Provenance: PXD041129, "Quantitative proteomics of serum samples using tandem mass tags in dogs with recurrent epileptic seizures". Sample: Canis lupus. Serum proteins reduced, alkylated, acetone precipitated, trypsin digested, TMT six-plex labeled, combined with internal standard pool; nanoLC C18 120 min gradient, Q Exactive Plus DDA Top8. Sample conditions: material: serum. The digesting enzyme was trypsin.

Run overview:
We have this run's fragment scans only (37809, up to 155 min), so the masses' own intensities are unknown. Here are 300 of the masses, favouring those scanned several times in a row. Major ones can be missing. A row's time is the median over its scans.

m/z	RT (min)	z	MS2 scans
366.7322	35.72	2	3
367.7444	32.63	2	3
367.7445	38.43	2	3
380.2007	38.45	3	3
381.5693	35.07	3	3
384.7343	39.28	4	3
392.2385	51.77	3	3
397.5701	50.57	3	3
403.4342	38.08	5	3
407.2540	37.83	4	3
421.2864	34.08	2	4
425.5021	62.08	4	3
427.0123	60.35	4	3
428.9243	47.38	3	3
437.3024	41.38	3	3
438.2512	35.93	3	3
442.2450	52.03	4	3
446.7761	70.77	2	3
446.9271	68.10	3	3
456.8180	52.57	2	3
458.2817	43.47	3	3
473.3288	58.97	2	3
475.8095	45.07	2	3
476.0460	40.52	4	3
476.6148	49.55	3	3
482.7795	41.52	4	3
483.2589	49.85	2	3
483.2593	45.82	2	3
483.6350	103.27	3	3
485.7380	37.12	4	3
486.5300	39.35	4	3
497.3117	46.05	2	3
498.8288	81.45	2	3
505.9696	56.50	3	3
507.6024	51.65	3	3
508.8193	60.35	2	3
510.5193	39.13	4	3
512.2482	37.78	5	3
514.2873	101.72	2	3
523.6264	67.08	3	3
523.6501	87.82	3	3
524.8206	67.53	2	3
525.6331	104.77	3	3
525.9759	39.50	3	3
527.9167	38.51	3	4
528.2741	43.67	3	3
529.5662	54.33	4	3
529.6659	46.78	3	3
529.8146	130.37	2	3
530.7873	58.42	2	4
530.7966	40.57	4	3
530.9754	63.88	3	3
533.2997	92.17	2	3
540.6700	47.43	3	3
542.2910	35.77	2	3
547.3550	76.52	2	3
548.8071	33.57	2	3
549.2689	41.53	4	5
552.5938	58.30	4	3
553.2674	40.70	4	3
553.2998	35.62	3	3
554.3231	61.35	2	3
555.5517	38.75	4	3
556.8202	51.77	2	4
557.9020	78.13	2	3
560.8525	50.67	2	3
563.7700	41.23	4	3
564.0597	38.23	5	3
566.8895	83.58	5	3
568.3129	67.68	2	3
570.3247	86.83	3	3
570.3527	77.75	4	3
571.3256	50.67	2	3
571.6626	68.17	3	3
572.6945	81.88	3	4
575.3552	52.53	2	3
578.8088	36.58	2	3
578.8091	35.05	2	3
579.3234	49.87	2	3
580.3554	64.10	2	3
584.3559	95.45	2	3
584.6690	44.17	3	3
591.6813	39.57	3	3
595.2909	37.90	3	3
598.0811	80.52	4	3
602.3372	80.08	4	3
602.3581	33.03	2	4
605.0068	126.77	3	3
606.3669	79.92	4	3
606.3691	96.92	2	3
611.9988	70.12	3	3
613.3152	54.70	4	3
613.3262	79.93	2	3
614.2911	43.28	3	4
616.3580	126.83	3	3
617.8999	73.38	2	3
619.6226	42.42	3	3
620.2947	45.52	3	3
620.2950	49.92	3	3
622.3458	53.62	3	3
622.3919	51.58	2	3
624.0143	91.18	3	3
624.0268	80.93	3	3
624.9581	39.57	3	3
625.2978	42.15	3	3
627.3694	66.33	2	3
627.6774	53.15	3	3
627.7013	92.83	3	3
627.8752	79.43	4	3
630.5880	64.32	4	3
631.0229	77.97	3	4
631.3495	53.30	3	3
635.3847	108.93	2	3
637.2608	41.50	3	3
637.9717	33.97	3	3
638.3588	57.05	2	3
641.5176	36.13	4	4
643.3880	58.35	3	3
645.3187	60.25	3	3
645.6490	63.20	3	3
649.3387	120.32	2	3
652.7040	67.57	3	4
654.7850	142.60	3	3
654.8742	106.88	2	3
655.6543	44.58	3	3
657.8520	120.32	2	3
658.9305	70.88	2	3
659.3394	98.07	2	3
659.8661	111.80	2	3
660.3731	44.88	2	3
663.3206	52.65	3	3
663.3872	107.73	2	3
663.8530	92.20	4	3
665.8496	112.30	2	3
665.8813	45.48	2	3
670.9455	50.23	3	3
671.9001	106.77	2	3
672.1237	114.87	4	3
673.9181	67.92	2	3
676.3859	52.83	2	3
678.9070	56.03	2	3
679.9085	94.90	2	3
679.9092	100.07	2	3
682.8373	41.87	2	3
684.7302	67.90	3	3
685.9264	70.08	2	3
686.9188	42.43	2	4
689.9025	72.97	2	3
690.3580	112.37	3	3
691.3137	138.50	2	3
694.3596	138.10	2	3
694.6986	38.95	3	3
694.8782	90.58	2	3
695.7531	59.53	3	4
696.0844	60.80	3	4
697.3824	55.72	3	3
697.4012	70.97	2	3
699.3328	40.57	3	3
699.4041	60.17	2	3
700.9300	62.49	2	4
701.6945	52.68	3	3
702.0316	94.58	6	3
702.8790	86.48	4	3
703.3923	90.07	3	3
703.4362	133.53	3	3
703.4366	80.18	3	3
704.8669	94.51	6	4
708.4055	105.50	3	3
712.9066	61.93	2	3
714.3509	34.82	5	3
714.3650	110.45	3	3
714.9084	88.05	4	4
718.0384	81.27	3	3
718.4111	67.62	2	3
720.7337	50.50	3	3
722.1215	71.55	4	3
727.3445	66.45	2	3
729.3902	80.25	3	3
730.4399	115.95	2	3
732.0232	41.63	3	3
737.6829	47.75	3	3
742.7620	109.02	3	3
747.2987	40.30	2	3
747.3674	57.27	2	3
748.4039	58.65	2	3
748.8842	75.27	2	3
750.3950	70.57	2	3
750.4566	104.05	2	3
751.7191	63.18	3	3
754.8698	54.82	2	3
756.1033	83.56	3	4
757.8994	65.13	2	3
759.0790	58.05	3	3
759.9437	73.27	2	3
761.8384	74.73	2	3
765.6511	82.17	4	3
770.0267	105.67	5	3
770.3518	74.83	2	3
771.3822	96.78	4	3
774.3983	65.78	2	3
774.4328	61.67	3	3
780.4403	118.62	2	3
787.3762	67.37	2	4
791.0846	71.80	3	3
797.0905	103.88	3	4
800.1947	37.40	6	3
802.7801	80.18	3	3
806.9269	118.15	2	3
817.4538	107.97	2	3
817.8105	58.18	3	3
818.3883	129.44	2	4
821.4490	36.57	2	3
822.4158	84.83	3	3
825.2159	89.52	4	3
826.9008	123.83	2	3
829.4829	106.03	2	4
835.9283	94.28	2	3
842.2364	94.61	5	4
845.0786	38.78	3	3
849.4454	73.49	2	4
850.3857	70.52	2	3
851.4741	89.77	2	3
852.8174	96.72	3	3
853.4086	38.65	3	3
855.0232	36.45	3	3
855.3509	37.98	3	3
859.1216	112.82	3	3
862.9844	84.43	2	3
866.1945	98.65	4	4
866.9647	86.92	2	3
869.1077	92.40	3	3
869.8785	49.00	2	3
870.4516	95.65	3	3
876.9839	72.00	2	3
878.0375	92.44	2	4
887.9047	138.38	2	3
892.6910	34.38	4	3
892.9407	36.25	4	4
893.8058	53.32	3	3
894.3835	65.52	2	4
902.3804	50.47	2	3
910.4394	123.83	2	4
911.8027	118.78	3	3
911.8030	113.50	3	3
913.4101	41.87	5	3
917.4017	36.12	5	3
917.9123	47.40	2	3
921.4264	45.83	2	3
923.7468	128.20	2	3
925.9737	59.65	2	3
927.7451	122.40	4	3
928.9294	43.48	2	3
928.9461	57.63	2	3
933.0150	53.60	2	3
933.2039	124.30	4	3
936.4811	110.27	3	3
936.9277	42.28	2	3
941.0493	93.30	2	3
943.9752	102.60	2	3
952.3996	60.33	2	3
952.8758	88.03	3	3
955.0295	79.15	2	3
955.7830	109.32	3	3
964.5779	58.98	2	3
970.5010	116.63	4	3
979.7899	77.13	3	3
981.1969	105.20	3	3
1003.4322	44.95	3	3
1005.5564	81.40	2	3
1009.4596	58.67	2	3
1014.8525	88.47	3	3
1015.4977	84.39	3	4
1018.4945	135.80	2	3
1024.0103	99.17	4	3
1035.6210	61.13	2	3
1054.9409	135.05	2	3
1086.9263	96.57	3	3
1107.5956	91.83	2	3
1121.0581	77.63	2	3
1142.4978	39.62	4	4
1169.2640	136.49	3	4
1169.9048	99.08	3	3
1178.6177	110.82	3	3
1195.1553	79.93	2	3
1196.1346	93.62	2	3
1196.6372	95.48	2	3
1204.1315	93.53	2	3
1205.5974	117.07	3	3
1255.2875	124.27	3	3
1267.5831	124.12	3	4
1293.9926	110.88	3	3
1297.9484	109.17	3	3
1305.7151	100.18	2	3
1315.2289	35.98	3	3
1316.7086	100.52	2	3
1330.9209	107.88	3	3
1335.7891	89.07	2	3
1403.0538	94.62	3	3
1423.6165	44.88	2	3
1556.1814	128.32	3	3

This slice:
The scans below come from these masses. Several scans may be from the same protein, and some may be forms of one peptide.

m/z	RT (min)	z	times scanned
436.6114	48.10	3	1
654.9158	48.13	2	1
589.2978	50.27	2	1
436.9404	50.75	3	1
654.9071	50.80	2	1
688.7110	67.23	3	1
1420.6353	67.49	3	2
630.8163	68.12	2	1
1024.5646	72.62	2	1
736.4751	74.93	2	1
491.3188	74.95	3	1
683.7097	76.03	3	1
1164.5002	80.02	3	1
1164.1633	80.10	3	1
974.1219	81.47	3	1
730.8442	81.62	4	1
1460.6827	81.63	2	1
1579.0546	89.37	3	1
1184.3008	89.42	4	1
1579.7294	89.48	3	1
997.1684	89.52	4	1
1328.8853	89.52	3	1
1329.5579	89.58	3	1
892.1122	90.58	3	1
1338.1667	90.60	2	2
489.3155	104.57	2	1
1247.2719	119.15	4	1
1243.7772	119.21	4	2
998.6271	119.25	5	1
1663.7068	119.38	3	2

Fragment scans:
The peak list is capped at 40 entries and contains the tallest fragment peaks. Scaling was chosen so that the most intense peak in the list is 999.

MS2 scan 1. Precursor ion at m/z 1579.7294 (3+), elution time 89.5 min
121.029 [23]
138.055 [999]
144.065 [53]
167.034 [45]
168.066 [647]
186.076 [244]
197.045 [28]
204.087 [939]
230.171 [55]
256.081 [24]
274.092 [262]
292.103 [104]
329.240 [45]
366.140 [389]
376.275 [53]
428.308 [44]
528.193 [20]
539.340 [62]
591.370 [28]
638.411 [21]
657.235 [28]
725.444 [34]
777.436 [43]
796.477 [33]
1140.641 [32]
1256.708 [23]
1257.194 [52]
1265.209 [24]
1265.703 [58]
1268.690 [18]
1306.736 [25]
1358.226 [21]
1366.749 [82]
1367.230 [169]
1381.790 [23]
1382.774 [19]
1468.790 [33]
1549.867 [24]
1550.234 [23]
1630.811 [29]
Candidate: (tmt)-VVYADNGTVLQGSTVASVYK(tmt) carrying about 2206 Da of N-glycan of unsettled composition, taking the precursor as the M+2 isotope peak, high
Peak assignments: HexNAc fragment = 138.055, HexNAc fragment = 144.065, HexNAc-2H2O = 168.066, HexNAc-H2O = 186.076, HexNAc = 204.087, intact tag = 230.171, NeuAc-H2O = 274.092, NeuAc = 292.103, b1 = 329.240, HexHexNAc = 366.140, y1 = 376.275, b2 = 428.308, Hex2HexNAc = 528.193, y2 = 539.340, b3 = 591.370, y3 = 638.411, HexHexNAcNeuAc = 657.235, y4 = 725.444, b5 = 777.436, y5 = 796.477, y9 = 1140.641, Y0++ = 1265.209, Y0++ iso1 = 1265.703, y10 = 1268.690, Y1++ = 1366.749, y11 = 1381.790

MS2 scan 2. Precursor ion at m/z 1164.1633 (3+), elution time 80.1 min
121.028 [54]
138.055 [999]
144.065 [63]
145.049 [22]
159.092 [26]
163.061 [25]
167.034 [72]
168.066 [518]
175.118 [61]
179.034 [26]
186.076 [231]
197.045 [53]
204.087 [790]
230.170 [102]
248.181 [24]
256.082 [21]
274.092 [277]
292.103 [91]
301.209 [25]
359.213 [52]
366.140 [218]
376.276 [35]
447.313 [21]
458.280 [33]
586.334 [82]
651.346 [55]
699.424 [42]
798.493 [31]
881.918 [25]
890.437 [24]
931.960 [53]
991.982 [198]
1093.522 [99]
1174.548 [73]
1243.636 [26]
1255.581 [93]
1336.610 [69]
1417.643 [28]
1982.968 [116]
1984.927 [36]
Candidate: (tmt)-ASYYN(HexNAc3Hex5NeuAc1)VSDEISFR, high
Peak assignments: HexNAc fragment = 138.055, HexNAc fragment = 144.065, HexNAc-2H2O = 168.066, y1 = 175.118, HexNAc-H2O = 186.076, HexNAc = 204.087, intact tag = 230.170, NeuAc-H2O = 274.092, NeuAc = 292.103, b1 = 301.209, HexHexNAc = 366.140, y5 = 651.346, Y0++ = 890.437, Y1++ = 991.982, Y2++ = 1093.522, Y3++ = 1174.548, Y4++ = 1255.581, Y5++ = 1336.610, Y1 = 1982.968

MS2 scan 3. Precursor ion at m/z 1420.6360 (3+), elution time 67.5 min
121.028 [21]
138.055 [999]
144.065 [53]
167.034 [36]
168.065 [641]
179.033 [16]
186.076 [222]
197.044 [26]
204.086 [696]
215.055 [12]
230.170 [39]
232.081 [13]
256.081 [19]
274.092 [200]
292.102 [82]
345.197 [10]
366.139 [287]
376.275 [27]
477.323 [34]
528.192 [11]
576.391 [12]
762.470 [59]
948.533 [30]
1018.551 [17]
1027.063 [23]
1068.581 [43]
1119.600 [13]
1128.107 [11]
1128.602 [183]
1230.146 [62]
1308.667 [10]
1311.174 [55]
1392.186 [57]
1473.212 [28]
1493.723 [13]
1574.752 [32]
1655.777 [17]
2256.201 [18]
Candidate: (tmt)-DK(tmt)N(HexNAc4Hex5NeuAc2)SSDADWVTK(tmt) as its M+2 isotope, high
Peak assignments: HexNAc fragment = 138.055, HexNAc fragment = 144.065, HexNAc-2H2O = 168.065, HexNAc-H2O = 186.076, HexNAc = 204.086, intact tag = 230.170, NeuAc-H2O = 274.092, NeuAc = 292.102, b1 = 345.197, HexHexNAc = 366.139, y1 = 376.275, y2 = 477.323, Hex2HexNAc = 528.192, y3 = 576.391, y4 = 762.470, y6 = 948.533, Y0++ = 1027.063, Y1++ = 1128.602, Y2++ = 1230.146, Y3++ = 1311.174, Y4++ = 1392.186, Y5++ = 1473.212, Y1 = 2256.201

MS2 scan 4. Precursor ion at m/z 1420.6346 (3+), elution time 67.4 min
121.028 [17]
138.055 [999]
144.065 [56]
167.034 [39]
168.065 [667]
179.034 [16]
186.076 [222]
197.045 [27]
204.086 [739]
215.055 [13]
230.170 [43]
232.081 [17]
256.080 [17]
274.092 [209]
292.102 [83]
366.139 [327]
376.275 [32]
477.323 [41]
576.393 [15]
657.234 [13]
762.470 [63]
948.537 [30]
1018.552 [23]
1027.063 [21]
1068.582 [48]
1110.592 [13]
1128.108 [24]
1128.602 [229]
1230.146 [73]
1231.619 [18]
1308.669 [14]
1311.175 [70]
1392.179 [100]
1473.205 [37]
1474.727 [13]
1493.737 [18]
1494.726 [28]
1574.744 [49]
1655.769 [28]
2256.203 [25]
Candidate: (tmt)-DK(tmt)N(HexNAc4Hex5NeuAc2)SSDADWVTK(tmt) as its M+2 isotope, high
Peak assignments: HexNAc fragment = 138.055, HexNAc fragment = 144.065, HexNAc-2H2O = 168.065, HexNAc-H2O = 186.076, HexNAc = 204.086, intact tag = 230.170, NeuAc-H2O = 274.092, NeuAc = 292.102, HexHexNAc = 366.139, y1 = 376.275, y2 = 477.323, y3 = 576.393, HexHexNAcNeuAc = 657.234, y4 = 762.470, y6 = 948.537, Y0++ = 1027.063, Y1++ = 1128.602, Y2++ = 1230.146, Y3++ = 1311.175, Y1 = 2256.203

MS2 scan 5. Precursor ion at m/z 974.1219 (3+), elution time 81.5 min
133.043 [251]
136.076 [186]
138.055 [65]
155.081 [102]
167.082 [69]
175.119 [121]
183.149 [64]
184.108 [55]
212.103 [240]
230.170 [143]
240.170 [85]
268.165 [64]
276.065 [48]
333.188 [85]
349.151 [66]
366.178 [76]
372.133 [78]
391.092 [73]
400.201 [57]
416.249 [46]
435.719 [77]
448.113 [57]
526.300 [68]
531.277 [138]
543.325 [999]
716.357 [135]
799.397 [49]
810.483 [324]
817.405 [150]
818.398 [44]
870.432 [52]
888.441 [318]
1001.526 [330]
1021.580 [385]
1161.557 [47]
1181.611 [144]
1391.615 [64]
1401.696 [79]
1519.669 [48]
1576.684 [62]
Candidate: (tmt)-WDGQTAIC(cam)DDGAGYC(cam)PNPGIPIGTR, very high
Peak assignments: Imm-C(cam) = 133.043, Imm-Y = 136.076, PG internal = 155.081, y1 = 175.119, PN-CO internal = 184.108, PN internal = 212.103, intact tag = 230.170, PGI internal = 268.165, C(cam)D internal = 276.065, y3 = 333.188, GAGY internal = 349.151, PNPG internal = 366.178, C(cam)PN internal = 372.133, C(cam)DD internal = 391.092, b1 = 416.249, C(cam)DDG internal = 448.113, y5-NH3 = 526.300, b2 = 531.277, y5 = 543.325, b4 = 716.357, b5-H2O = 799.397, y8 = 810.483, b5 = 817.405, b6-H2O = 870.432, b6 = 888.441, b7 = 1001.526, y10 = 1021.580, b8 = 1161.557, y11 = 1181.611, b10 = 1391.615, y13 = 1401.696, b12 = 1519.669, b13 = 1576.684

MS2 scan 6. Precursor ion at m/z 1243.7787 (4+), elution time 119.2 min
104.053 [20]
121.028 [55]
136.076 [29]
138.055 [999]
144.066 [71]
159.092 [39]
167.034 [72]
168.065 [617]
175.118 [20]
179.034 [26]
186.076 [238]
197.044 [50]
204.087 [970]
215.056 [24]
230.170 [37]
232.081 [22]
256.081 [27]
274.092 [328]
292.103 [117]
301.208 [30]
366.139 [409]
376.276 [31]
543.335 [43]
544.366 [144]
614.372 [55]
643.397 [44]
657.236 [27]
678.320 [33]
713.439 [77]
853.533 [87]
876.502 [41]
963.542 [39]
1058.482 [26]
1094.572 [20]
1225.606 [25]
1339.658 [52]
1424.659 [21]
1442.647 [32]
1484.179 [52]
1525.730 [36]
Candidate: unknown

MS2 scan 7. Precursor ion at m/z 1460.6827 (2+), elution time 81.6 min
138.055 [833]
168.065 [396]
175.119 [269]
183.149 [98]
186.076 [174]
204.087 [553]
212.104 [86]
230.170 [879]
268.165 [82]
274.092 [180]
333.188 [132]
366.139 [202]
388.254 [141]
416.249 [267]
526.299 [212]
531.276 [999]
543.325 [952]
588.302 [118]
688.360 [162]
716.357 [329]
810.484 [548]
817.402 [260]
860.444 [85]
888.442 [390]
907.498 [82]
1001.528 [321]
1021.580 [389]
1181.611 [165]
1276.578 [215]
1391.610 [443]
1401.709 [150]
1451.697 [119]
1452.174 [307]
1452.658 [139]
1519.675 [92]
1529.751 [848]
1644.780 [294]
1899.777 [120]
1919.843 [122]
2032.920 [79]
The same neutral mass as scan 5, at another charge and at about the same time. Recurring here: that scan's b10, b12, y1, y3, y5, y8, y10 and y11.
Candidate: (tmt)-WDGQTAIC(cam)DDGAGYC(cam)PNPGIPIGTR, very high
Peak assignments: y1 = 175.119, PN internal = 212.104, intact tag = 230.170, PGI internal = 268.165, y3 = 333.188, a1 = 388.254, b1 = 416.249, y5-NH3 = 526.299, b2 = 531.276, y5 = 543.325, b3 = 588.302, a4 = 688.360, b4 = 716.357, y8 = 810.484, b5 = 817.402, a6 = 860.444, b6 = 888.442, y9-NH3 = 907.498, b7 = 1001.528, y10 = 1021.580, y11 = 1181.611, b9 = 1276.578, b10 = 1391.610, prec-NH3++ = 1452.174, b12 = 1519.675, y15 = 1529.751, y16 = 1644.780, b15 = 1899.777, y18 = 1919.843, y19 = 2032.920

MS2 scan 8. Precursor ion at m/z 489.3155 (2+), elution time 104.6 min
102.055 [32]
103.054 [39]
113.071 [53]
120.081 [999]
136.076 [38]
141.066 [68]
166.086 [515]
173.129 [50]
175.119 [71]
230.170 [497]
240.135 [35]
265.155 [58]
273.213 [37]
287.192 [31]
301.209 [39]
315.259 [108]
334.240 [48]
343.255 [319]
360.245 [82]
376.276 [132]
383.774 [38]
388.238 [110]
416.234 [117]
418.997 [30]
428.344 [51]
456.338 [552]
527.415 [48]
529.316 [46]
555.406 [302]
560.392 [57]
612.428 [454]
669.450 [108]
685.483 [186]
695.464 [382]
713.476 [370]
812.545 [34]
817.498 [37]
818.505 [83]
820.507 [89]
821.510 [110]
Candidate: (tmt)-LLVGTVF, very high
Peak assignments: Imm-F = 120.081, y1 = 166.086, intact tag = 230.170, y2 = 265.155, a1 = 315.259, b1 = 343.255, a2 = 428.344, b2 = 456.338, a3 = 527.415, b3 = 555.406, b4 = 612.428, a5 = 685.483, b5-H2O = 695.464, b5 = 713.476, b6 = 812.545

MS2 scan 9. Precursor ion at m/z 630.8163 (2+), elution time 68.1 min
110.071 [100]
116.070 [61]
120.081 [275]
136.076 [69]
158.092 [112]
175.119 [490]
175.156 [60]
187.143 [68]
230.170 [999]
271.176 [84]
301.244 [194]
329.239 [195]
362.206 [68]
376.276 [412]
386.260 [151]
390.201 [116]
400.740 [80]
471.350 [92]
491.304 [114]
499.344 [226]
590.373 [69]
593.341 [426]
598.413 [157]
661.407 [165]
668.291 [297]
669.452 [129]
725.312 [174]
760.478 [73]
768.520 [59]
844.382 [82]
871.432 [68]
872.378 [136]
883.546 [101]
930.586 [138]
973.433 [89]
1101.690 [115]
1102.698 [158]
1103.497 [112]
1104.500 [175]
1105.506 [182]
Candidate: (tmt)-C(cam)YDGFTLR, very high
Peak assignments: Imm-F = 120.081, Imm-Y = 136.076, y1-NH3 = 158.092, y1 = 175.119, intact tag = 230.170, y2-NH3 = 271.176, a1 = 362.206, b1 = 390.201, y5 = 593.341, b3 = 668.291, b4 = 725.312, a5 = 844.382, y7 = 871.432, b5 = 872.378, b6 = 973.433
Likely interfering peptide: (tmt)-VGLVAVDK(tmt), charge 2, m/z 629.91; its peaks: y1 = 376.276, b2 = 386.260, y2 = 491.304, b3 = 499.344, y3 = 590.373, b4 = 598.413, y4 = 661.407, b5 = 669.452, y5 = 760.478, b6 = 768.520, b7 = 883.546, y7 = 930.586

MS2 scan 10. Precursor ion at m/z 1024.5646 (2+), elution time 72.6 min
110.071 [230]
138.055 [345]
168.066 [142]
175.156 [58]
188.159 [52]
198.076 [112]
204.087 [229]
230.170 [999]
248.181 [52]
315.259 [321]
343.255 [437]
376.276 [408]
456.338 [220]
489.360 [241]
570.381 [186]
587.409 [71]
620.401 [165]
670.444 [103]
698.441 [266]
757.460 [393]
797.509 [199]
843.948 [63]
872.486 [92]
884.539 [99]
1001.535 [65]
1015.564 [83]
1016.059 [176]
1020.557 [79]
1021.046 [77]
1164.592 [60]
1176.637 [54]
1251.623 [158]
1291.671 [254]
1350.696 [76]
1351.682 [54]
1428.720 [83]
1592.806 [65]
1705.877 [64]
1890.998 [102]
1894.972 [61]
Candidate: (tmt)-ILNQVSYEDHMLK(tmt), very high
Peak assignments: Imm-H = 110.071, intact tag = 230.170, a1 = 315.259, b1 = 343.255, y1 = 376.276, b2 = 456.338, y2 = 489.360, b3 = 570.381, y3 = 620.401, a4 = 670.444, b4 = 698.441, y4 = 757.460, b5 = 797.509, y5 = 872.486, b6 = 884.539, y6 = 1001.535, prec-H2O++ = 1015.564, prec-NH3++ = 1016.059, y7 = 1164.592, b8 = 1176.637, y8 = 1251.623, b9 = 1291.671, y9 = 1350.696, b10 = 1428.720, y11 = 1592.806, y12 = 1705.877

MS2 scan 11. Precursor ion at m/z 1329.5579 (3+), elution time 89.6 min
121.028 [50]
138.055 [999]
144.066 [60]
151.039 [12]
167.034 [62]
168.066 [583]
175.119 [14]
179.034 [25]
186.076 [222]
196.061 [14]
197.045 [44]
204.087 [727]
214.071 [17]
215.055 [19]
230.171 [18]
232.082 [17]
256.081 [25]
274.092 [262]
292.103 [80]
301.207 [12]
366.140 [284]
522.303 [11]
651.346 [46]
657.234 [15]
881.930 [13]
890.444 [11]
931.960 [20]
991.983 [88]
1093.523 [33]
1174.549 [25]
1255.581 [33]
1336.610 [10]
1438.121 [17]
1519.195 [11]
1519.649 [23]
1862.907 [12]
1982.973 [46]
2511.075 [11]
Candidate: (tmt)-ASYYN(HexNAc4Hex5NeuAc2)VSDEISFR as its M+2 isotope, high
Peak assignments: HexNAc fragment = 138.055, HexNAc fragment = 144.066, HexNAc-2H2O = 168.066, y1 = 175.119, HexNAc-H2O = 186.076, HexNAc = 204.087, intact tag = 230.171, NeuAc-H2O = 274.092, NeuAc = 292.103, b1 = 301.207, HexHexNAc = 366.140, y4 = 522.303, y5 = 651.346, HexHexNAcNeuAc = 657.234, Y0++ = 890.444, Y1++ = 991.983, Y2++ = 1093.523, Y3++ = 1174.549, Y4++ = 1255.581, Y5++ = 1336.610, Y1 = 1982.973

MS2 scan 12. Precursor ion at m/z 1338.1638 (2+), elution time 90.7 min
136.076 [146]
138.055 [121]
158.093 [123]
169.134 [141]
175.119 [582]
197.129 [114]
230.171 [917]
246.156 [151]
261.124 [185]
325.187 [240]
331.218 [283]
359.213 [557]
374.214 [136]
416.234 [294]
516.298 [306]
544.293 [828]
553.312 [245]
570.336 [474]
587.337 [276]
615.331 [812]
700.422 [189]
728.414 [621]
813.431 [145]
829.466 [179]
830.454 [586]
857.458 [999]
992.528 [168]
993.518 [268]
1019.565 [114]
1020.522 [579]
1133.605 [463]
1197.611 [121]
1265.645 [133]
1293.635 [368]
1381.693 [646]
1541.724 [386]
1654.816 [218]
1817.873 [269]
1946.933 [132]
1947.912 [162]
Candidate: (tmt)-EGQALEYLC(cam)PSGFYPYPVQAR as its M+1 isotope, very high
Peak assignments: Imm-Y = 136.076, y1-NH3 = 158.093, PV-CO internal = 169.134, y1 = 175.119, PV internal = 197.129, intact tag = 230.171, y2 = 246.156, YP internal = 261.124, PVQ internal = 325.187, a1 = 331.218, b1 = 359.213, y3 = 374.214, b2 = 416.234, a3 = 516.298, b3 = 544.293, y5-NH3 = 553.312, y5 = 570.336, a4 = 587.337, b4 = 615.331, a5 = 700.422, b5 = 728.414, y7-NH3 = 813.431, a6 = 829.466, y7 = 830.454, b6 = 857.458, a7 = 992.528, y8 = 993.518, b7 = 1020.522, b8 = 1133.605, y10 = 1197.611, a9 = 1265.645, b9 = 1293.635, y12 = 1381.693, y13 = 1541.724, y14 = 1654.816, y15 = 1817.873

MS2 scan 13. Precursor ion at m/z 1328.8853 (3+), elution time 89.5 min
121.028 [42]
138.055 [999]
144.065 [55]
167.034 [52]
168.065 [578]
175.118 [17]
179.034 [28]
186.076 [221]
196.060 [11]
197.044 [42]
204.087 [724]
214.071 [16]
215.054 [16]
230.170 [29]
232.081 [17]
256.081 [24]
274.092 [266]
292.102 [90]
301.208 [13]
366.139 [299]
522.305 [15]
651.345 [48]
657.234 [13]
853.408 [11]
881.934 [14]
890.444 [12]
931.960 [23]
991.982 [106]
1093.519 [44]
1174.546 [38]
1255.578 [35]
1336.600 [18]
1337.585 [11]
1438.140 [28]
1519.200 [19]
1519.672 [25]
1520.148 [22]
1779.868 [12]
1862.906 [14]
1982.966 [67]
Candidate: (tmt)-ASYYN(HexNAc4Hex5NeuAc2)VSDEISFR, high
Peak assignments: HexNAc fragment = 138.055, HexNAc fragment = 144.065, HexNAc-2H2O = 168.065, y1 = 175.118, HexNAc-H2O = 186.076, HexNAc = 204.087, intact tag = 230.170, NeuAc-H2O = 274.092, NeuAc = 292.102, b1 = 301.208, HexHexNAc = 366.139, y4 = 522.305, y5 = 651.345, HexHexNAcNeuAc = 657.234, y7 = 853.408, Y0++ = 890.444, Y1++ = 991.982, Y2++ = 1093.519, Y3++ = 1174.546, Y4++ = 1255.578, Y5++ = 1336.600, Y0 = 1779.868, Y1 = 1982.966

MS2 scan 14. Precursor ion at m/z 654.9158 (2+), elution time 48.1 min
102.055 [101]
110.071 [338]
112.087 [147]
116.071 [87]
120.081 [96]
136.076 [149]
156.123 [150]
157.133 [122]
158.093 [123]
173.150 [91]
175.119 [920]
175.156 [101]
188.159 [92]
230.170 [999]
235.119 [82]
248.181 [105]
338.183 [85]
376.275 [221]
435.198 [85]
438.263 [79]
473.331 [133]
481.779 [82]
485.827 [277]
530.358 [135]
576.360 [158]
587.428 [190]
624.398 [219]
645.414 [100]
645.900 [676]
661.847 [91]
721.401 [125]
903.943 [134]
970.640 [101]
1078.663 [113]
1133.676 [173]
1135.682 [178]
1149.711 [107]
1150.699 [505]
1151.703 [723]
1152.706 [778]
Candidate: (tmt)-K(tmt)VGINYR as its M+1 isotope, moderate
Peak assignments: Imm-R-NH3 = 112.087, Imm-Y = 136.076, y1-NH3 = 158.093, y1 = 175.119, intact tag = 230.170, y2 = 338.183, y3-NH3 = 435.198, b5++ = 485.827, b1 = 587.428, prec-H2O++ = 645.414, prec-NH3++ = 645.900, y6 = 721.401, b5 = 970.640

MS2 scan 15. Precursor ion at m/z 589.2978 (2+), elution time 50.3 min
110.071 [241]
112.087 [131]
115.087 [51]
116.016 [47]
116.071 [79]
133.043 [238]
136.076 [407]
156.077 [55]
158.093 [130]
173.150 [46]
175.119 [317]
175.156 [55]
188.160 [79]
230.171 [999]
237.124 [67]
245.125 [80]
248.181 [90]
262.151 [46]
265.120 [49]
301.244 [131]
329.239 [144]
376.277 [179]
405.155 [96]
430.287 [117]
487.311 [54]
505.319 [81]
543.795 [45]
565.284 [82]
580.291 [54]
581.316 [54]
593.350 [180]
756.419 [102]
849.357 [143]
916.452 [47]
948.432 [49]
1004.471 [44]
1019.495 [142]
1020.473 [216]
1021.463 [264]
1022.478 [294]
Candidate: (tmt)-VTYYC(cam)SR, very high
Peak assignments: Imm-R-NH3 = 112.087, Imm-C(cam) = 133.043, Imm-Y = 136.076, y1-NH3 = 158.093, y1 = 175.119, intact tag = 230.171, y2-NH3 = 245.125, y2 = 262.151, a1 = 301.244, b1 = 329.239, y3-NH3 = 405.155, b2 = 430.287, prec-H2O++ = 580.291, b3 = 593.350, b4 = 756.419, y6 = 849.357, b5 = 916.452

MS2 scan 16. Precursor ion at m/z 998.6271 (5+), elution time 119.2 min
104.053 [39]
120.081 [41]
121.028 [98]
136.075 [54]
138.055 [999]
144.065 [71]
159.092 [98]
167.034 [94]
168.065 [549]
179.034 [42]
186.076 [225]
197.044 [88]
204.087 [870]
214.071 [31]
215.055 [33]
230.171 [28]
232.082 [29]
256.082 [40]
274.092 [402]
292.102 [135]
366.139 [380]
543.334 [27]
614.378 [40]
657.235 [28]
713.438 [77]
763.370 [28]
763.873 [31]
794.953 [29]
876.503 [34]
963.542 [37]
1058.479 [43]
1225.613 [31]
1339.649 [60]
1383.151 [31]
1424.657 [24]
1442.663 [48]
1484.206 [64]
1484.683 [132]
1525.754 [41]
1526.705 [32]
Candidate: none found

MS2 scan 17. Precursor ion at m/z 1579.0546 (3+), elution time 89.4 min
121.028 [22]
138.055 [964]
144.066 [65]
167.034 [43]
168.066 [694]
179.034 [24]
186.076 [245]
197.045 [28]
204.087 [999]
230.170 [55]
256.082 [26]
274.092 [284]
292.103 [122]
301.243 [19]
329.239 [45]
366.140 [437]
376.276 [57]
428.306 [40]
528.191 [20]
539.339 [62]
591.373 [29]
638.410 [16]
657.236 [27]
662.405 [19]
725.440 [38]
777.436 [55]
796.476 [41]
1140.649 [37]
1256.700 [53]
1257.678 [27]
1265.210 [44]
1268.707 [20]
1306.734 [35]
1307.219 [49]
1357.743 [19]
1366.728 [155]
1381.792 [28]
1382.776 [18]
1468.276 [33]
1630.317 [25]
Candidate: (tmt)-VVYADN(HexNAc4Hex5NeuAc2)GTVLQGSTVASVYK(tmt) as its M+1 isotope, high
Peak assignments: HexNAc fragment = 138.055, HexNAc fragment = 144.066, HexNAc-2H2O = 168.066, HexNAc-H2O = 186.076, HexNAc = 204.087, intact tag = 230.170, NeuAc-H2O = 274.092, NeuAc = 292.103, a1 = 301.243, b1 = 329.239, HexHexNAc = 366.140, y1 = 376.276, b2 = 428.306, Hex2HexNAc = 528.191, y2 = 539.339, b3 = 591.373, y3 = 638.410, HexHexNAcNeuAc = 657.236, b4 = 662.405, y4 = 725.440, b5 = 777.436, y5 = 796.476, y9 = 1140.649, Y0++ = 1265.210, y10 = 1268.707, y11 = 1381.792, Y2++ = 1468.276

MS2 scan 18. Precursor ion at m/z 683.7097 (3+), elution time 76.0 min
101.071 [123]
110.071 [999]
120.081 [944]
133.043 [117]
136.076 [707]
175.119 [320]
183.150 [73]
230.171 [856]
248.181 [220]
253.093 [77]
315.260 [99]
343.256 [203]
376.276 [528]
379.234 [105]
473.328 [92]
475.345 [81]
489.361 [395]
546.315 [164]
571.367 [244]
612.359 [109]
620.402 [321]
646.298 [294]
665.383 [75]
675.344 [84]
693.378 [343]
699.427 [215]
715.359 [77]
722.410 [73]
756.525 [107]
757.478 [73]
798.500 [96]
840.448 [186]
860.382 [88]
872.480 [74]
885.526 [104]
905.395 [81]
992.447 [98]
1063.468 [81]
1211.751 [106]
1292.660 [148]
Compared with scan 10, this peptide measures about 0.99 Da heavier. Shared peaks include scan 10's b1, y1, y2, y3 and y5. Moved by the same mass: that scan's b3 to 571.367, b4 to 699.427, b5 to 798.500, b6 to 885.526, b9 to 1292.660.
Candidate: (tmt)-ILN(deam)QVSYEDHMLK(tmt), very high
Peak assignments: Imm-Q = 101.071, Imm-H = 110.071, Imm-Y = 136.076, intact tag = 230.171, DH internal = 253.093, a1 = 315.260, b1 = 343.256, y1 = 376.276, y4++ = 379.234, y2 = 489.361, b3 = 571.367, y3 = 620.402, b4 = 699.427, b10++ = 715.359, b5 = 798.500, y5 = 872.480, b6 = 885.526, b9 = 1292.660

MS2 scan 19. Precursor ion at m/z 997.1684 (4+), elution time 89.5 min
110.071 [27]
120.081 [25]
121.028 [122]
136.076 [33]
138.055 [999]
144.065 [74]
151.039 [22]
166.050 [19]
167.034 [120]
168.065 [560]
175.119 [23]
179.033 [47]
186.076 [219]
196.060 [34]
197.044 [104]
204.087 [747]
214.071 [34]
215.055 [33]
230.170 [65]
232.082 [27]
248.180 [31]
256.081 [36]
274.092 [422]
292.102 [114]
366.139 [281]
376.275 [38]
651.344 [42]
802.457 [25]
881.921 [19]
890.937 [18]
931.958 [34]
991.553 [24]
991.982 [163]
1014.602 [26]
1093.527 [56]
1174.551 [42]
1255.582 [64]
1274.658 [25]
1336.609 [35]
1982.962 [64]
Candidate: unidentified

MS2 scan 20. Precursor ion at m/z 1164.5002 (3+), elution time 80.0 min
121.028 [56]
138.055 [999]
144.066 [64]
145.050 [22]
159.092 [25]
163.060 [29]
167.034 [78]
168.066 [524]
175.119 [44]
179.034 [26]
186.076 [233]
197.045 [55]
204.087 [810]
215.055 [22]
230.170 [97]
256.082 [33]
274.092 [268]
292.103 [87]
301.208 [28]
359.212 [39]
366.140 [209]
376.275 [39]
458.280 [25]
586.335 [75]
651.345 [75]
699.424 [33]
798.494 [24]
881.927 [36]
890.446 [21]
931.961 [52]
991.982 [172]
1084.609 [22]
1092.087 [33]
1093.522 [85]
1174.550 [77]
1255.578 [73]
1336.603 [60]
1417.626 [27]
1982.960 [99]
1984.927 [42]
Candidate: (tmt)-ASYYN(HexNAc3Hex5NeuAc1)VSDEISFR as its M+1 isotope, high
Peak assignments: HexNAc fragment = 138.055, HexNAc fragment = 144.066, HexNAc-2H2O = 168.066, y1 = 175.119, HexNAc-H2O = 186.076, HexNAc = 204.087, intact tag = 230.170, NeuAc-H2O = 274.092, NeuAc = 292.103, b1 = 301.208, HexHexNAc = 366.140, y5 = 651.345, Y0++ = 890.446, Y1++ = 991.982, Y2++ = 1093.522, Y3++ = 1174.550, Y4++ = 1255.578, Y5++ = 1336.603, Y1 = 1982.960

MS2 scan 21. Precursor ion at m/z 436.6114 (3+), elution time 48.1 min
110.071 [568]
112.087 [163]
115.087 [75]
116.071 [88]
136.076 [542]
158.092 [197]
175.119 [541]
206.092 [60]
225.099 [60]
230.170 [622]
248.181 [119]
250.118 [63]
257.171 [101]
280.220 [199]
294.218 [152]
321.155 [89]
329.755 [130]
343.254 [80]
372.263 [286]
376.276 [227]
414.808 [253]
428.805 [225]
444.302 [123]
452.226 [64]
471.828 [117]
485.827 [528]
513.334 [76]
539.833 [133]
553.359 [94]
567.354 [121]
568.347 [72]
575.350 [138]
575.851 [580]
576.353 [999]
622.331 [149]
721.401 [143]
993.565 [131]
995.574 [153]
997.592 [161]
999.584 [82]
Candidate: (tmt)-K(tmt)VGINYR, very high
Peak assignments: Imm-R-NH3 = 112.087, Imm-Y = 136.076, y1-NH3 = 158.092, y1 = 175.119, intact tag = 230.170, b1++ = 294.218, y2-NH3 = 321.155, b3++ = 372.263, b4++ = 428.805, y3 = 452.226, b5++ = 485.827, b6++ = 567.354, y5 = 622.331, y6 = 721.401

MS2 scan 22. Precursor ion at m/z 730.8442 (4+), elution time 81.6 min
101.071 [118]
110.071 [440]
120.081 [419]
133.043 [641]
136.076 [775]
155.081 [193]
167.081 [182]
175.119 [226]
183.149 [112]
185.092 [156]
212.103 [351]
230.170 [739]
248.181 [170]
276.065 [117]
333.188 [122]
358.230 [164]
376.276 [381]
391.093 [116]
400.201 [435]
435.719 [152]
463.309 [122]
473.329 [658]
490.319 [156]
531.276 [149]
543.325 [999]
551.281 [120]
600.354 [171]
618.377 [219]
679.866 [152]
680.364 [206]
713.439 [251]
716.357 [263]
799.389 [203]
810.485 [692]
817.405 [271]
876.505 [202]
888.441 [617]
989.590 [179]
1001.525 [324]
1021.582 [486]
The same neutral mass as scan 7, at another charge and at about the same time. Recurring here: that scan's b5, b6, b7, y1, y3, y5, y8 and y10.
Candidate: (tmt)-WDGQTAIC(cam)DDGAGYC(cam)PNPGIPIGTR, high
Peak assignments: Imm-Q = 101.071, Imm-C(cam) = 133.043, Imm-Y = 136.076, PG internal = 155.081, y1 = 175.119, PN internal = 212.103, intact tag = 230.170, C(cam)D internal = 276.065, y3 = 333.188, C(cam)DD internal = 391.093, b2 = 531.276, y5 = 543.325, b4 = 716.357, b5-H2O = 799.389, y8 = 810.485, b5 = 817.405, b6 = 888.441, b7 = 1001.525, y10 = 1021.582

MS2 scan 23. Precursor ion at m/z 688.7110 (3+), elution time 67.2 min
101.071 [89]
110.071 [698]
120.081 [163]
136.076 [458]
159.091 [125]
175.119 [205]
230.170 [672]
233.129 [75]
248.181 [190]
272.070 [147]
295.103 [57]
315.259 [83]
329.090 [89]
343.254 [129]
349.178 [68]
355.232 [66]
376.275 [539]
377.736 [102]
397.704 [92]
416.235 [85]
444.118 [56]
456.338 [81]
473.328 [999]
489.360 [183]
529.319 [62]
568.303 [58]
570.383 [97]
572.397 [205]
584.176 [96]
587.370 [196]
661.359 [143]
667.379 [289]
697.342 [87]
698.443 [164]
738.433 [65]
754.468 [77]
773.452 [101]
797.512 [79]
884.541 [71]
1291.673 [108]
Against scan 10, this peptide measures about 16.00 Da heavier. Shared peaks include scan 10's b2, b3, b4, b5, b6, b9, y1 and y2. Moved by the same mass: that scan's y4 to 773.452.
Candidate: (tmt)-ILNQVSYEDHM(ox)LK(tmt), very high
Peak assignments: Imm-Q = 101.071, Imm-H = 110.071, Imm-Y = 136.076, intact tag = 230.170, a1 = 315.259, b1 = 343.254, y1 = 376.275, b2 = 456.338, y2 = 489.360, b3 = 570.383, y3-CH4SO = 572.397, prec-CH4SO+++ = 667.379, b4 = 698.443, y4 = 773.452, b5 = 797.512, b6 = 884.541, b9 = 1291.673

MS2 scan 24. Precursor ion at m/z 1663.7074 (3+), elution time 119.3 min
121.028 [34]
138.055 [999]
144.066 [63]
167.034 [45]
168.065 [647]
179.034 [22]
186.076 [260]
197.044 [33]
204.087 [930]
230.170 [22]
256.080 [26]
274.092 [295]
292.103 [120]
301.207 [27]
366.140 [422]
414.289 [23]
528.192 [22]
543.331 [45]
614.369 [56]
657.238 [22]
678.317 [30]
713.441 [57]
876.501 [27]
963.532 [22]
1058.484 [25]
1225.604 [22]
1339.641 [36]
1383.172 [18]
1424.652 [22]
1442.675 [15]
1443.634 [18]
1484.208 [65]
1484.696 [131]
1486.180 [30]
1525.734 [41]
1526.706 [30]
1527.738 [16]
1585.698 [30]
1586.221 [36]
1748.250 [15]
Candidate: not identified

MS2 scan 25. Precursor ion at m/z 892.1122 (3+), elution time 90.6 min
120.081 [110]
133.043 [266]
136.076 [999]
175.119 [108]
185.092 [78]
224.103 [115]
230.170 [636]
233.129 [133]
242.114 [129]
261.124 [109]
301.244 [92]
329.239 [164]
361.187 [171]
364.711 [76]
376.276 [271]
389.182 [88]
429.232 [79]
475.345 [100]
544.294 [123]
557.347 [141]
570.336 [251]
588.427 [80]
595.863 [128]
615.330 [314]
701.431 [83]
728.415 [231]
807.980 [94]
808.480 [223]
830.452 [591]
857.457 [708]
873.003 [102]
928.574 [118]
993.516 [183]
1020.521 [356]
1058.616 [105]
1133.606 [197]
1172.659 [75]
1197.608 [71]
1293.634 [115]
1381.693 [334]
Candidate: (tmt)-EGQALEYLC(cam)PSGFYPYPVQAR, very high
Peak assignments: Imm-F = 120.081, Imm-C(cam) = 133.043, Imm-Y = 136.076, y1 = 175.119, PS internal = 185.092, PSG-H2O internal = 224.103, intact tag = 230.170, YP-CO internal = 233.129, PSG internal = 242.114, YP internal = 261.124, PSGF internal = 389.182, b3 = 544.294, y5 = 570.336, b4 = 615.330, b5 = 728.415, y7 = 830.452, b6 = 857.457, y8 = 993.516, b7 = 1020.521, b8 = 1133.606, y10 = 1197.608, b9 = 1293.634, y12 = 1381.693

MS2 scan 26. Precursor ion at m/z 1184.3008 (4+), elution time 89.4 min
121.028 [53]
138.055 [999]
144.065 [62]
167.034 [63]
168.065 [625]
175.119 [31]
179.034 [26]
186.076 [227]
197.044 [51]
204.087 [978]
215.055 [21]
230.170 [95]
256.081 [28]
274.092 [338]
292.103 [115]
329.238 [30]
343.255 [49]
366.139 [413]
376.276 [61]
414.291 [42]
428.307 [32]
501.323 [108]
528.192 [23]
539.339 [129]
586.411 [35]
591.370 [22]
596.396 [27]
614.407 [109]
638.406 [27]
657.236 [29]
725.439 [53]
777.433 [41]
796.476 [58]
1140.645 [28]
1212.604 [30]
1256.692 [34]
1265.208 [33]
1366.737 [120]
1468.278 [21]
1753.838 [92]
Candidate: (tmt)-VVYADN(HexNAc4Hex5NeuAc2)GTVLQGSTVASVYK(tmt), high
Peak assignments: HexNAc fragment = 138.055, HexNAc fragment = 144.065, HexNAc-2H2O = 168.065, HexNAc-H2O = 186.076, HexNAc = 204.087, intact tag = 230.170, NeuAc-H2O = 274.092, NeuAc = 292.103, b1 = 329.238, HexHexNAc = 366.139, y1 = 376.276, b2 = 428.307, Hex2HexNAc = 528.192, y2 = 539.339, b3 = 591.370, y3 = 638.406, HexHexNAcNeuAc = 657.236, y4 = 725.439, b5 = 777.433, y5 = 796.476, y9 = 1140.645, Y0++ = 1265.208, Y1++ = 1366.737, Y2++ = 1468.278

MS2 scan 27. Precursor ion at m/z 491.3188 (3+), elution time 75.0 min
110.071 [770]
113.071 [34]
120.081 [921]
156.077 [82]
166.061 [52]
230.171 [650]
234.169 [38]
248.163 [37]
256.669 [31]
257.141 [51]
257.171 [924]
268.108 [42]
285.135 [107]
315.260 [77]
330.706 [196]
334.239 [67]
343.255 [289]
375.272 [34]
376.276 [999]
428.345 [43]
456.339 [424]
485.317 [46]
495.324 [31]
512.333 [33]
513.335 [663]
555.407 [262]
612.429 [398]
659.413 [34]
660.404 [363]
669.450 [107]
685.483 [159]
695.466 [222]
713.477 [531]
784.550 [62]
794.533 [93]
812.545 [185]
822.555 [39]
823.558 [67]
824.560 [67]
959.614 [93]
Against scan 8, this peptide measures about 494.32 Da heavier. Shared peaks include scan 8's b1, b2, b3, b4, b5 and b6. Moved by the same mass: that scan's y1 to 660.404 (y3 here).
Candidate: (tmt)-LLVGTVFHK(tmt), very high
Peak assignments: Imm-H = 110.071, Imm-F = 120.081, intact tag = 230.171, FH-CO internal = 257.141, y2++ = 257.171, FH internal = 285.135, a1 = 315.260, y3++ = 330.706, b1 = 343.255, y1 = 376.276, a2 = 428.345, b2 = 456.339, prec-H2O+++ = 485.317, y2-H2O = 495.324, y2 = 513.335, b3 = 555.407, b4 = 612.429, y3 = 660.404, a5 = 685.483, b5-H2O = 695.466, b5 = 713.477, a6 = 784.550, b6-H2O = 794.533, b6 = 812.545, b7 = 959.614

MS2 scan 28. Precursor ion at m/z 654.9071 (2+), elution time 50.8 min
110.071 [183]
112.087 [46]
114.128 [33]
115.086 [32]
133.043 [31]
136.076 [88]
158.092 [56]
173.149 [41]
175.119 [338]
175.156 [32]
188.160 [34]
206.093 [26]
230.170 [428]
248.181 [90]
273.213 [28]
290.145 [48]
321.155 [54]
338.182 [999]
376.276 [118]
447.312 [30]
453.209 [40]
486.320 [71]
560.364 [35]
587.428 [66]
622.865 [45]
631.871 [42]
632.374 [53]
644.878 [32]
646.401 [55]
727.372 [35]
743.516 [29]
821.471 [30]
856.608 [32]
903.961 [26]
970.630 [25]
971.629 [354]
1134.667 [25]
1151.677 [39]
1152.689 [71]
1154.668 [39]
Compared with scan 21, the neutral mass is about 0.99 Da heavier. The peaks in common include scan 21's y1. Shifted by that mass, divided by the ion's charge: that scan's b5++ to 486.320, y3 to 453.209.
Candidate: (tmt)-K(tmt)VGIN(deam)YR, very high
Peak assignments: Imm-R-NH3 = 112.087, Imm-Y = 136.076, y1-NH3 = 158.092, y1 = 175.119, intact tag = 230.170, y2-NH3 = 321.155, y2 = 338.182, y3 = 453.209, b5++ = 486.320, b1 = 587.428, b3 = 743.516, b4 = 856.608, b5 = 971.629

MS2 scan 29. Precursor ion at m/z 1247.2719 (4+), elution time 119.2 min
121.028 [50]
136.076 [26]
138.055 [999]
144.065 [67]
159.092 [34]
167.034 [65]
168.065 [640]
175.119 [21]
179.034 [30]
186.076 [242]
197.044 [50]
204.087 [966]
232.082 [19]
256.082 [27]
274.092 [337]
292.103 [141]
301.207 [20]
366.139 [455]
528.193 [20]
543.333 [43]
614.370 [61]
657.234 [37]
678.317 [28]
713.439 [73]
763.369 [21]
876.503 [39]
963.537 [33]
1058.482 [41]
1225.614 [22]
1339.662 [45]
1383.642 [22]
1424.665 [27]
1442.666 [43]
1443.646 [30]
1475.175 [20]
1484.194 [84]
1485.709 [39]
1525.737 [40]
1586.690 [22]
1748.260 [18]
Candidate: not identified

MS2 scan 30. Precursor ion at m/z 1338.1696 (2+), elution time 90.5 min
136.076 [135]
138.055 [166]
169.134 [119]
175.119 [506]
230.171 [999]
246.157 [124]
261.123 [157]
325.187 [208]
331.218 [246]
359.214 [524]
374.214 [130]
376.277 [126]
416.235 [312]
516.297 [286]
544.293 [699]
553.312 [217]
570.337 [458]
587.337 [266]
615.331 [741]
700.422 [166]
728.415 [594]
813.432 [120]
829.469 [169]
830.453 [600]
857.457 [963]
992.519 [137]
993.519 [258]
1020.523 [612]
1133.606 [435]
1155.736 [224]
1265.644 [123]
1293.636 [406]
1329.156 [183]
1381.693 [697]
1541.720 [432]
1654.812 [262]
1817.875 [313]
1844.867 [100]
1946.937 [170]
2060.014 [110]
Candidate: (tmt)-EGQALEYLC(cam)PSGFYPYPVQAR as its M+1 isotope, very high
Peak assignments: Imm-Y = 136.076, y1 = 175.119, intact tag = 230.171, y2 = 246.157, YP internal = 261.123, PVQ internal = 325.187, a1 = 331.218, b1 = 359.214, y3 = 374.214, b2 = 416.235, a3 = 516.297, b3 = 544.293, y5-NH3 = 553.312, y5 = 570.337, a4 = 587.337, b4 = 615.331, a5 = 700.422, b5 = 728.415, y7-NH3 = 813.432, a6 = 829.469, y7 = 830.453, b6 = 857.457, y8 = 993.519, b7 = 1020.523, b8 = 1133.606, a9 = 1265.644, b9 = 1293.636, prec-NH3++ = 1329.156, y12 = 1381.693, y13 = 1541.720, y14 = 1654.812, y15 = 1817.875, b14 = 1844.867, y17 = 2060.014

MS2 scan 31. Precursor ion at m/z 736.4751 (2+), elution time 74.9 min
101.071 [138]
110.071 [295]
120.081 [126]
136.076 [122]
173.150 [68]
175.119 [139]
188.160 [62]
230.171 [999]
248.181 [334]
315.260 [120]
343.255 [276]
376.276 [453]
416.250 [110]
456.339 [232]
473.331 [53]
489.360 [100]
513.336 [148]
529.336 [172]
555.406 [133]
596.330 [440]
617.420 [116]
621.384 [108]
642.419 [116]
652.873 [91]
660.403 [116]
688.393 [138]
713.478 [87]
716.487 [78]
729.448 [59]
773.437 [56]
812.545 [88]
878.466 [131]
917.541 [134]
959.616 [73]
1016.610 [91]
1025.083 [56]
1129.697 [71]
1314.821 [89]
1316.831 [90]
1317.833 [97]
Same neutral mass as scan 27, at another charge and at about the same time. Shared peaks include scan 27's b2, b3, b5, b6, b7, y1, y2 and y3.
Candidate: (tmt)-LLVGTVFHK(tmt), very high
Peak assignments: Imm-H = 110.071, Imm-F = 120.081, intact tag = 230.171, a1 = 315.260, b1 = 343.255, y1 = 376.276, b2 = 456.339, y2 = 513.336, b3 = 555.406, y3 = 660.403, b5 = 713.478, b6 = 812.545, y6 = 917.541, b7 = 959.616, y7 = 1016.610, y8 = 1129.697

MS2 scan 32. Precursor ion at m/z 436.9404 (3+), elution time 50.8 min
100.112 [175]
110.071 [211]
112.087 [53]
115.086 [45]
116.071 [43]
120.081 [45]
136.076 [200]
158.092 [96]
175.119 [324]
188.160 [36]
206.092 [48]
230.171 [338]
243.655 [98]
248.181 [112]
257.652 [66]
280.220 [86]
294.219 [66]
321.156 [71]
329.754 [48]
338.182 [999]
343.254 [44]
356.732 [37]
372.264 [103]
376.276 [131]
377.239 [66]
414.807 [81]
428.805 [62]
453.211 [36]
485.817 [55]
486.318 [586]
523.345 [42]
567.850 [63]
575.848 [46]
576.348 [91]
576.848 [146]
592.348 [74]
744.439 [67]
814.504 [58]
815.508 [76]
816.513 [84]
Same neutral mass as scan 28, in a different charge state and at about the same time. Recurring here: that scan's b5++, y1, y2 and y3.
Candidate: (tmt)-K(tmt)VGIN(deam)YR, very high
Peak assignments: Imm-R-NH3 = 112.087, Imm-Y = 136.076, y1-NH3 = 158.092, y1 = 175.119, intact tag = 230.171, b1++ = 294.219, y2-NH3 = 321.156, y2 = 338.182, b3++ = 372.264, b4++ = 428.805, y3 = 453.211, b5++ = 486.318, b6++ = 567.850

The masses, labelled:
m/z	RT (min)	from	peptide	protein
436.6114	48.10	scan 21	(tmt)-K(tmt)VGINYR	CFB
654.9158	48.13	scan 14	(tmt)-K(tmt)VGINYR as its M+1 isotope (uncertain)	CFB, if the peptide is right
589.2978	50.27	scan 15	(tmt)-VTYYC(cam)SR	CFB
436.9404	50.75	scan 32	(tmt)-K(tmt)VGIN(deam)YR	CFB
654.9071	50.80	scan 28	(tmt)-K(tmt)VGIN(deam)YR	CFB
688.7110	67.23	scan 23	(tmt)-ILNQVSYEDHM(ox)LK(tmt)	CFB
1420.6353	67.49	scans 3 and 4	(tmt)-DK(tmt)N(HexNAc4Hex5NeuAc2)SSDADWVTK(tmt) as its M+2 isotope	CFB
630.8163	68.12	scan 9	(tmt)-C(cam)YDGFTLR	CFB
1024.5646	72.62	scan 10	(tmt)-ILNQVSYEDHMLK(tmt)	CFB
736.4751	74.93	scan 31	(tmt)-LLVGTVFHK(tmt)	PON1
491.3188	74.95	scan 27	(tmt)-LLVGTVFHK(tmt)	PON1
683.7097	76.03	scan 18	(tmt)-ILN(deam)QVSYEDHMLK(tmt)	CFB
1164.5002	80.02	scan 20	(tmt)-ASYYN(HexNAc3Hex5NeuAc1)VSDEISFR as its M+1 isotope	CFB
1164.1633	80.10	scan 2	(tmt)-ASYYN(HexNAc3Hex5NeuAc1)VSDEISFR	CFB
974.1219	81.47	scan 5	(tmt)-WDGQTAIC(cam)DDGAGYC(cam)PNPGIPIGTR	CFB
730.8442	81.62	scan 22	(tmt)-WDGQTAIC(cam)DDGAGYC(cam)PNPGIPIGTR	CFB
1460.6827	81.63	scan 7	(tmt)-WDGQTAIC(cam)DDGAGYC(cam)PNPGIPIGTR	CFB
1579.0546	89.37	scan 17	(tmt)-VVYADN(HexNAc4Hex5NeuAc2)GTVLQGSTVASVYK(tmt) as its M+1 isotope	PON1
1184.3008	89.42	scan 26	(tmt)-VVYADN(HexNAc4Hex5NeuAc2)GTVLQGSTVASVYK(tmt)	PON1
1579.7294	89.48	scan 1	(tmt)-VVYADNGTVLQGSTVASVYK(tmt), glycosylated (about 2206 Da of glycan, composition uncertain), taking the precursor as the M+2 isotope peak	PON1
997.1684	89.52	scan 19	unknown	-
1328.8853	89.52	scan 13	(tmt)-ASYYN(HexNAc4Hex5NeuAc2)VSDEISFR	CFB
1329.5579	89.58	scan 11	(tmt)-ASYYN(HexNAc4Hex5NeuAc2)VSDEISFR as its M+2 isotope	CFB
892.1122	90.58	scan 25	(tmt)-EGQALEYLC(cam)PSGFYPYPVQAR	CFB
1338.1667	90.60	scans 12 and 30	(tmt)-EGQALEYLC(cam)PSGFYPYPVQAR as its M+1 isotope	CFB
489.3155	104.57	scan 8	(tmt)-LLVGTVF	PON1
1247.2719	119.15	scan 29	unknown	-
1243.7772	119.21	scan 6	unknown	-
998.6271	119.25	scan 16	unknown	-
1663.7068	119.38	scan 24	unknown	-

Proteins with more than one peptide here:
- Scans 1, 8, 17, 26, 27 and 31: 3 peptides of Paraoxonase (PON1, A0A8C0NUH5). These scans cover residues 319-338 and 341-349 of its 355 residues.
- Scans 2, 3, 4, 5, 7, 9, 10, 11, 12, 13, 15, 18, 20, 21, 22, 23, 25, 28, 30 and 32: 8 peptides of Complement factor B (CFB, A0A8I3NLH3). These scans cover residues 54-74, 118-138, 151-182, 187-193 and 326-350 of its 767 residues. Scan 14 may belong here too.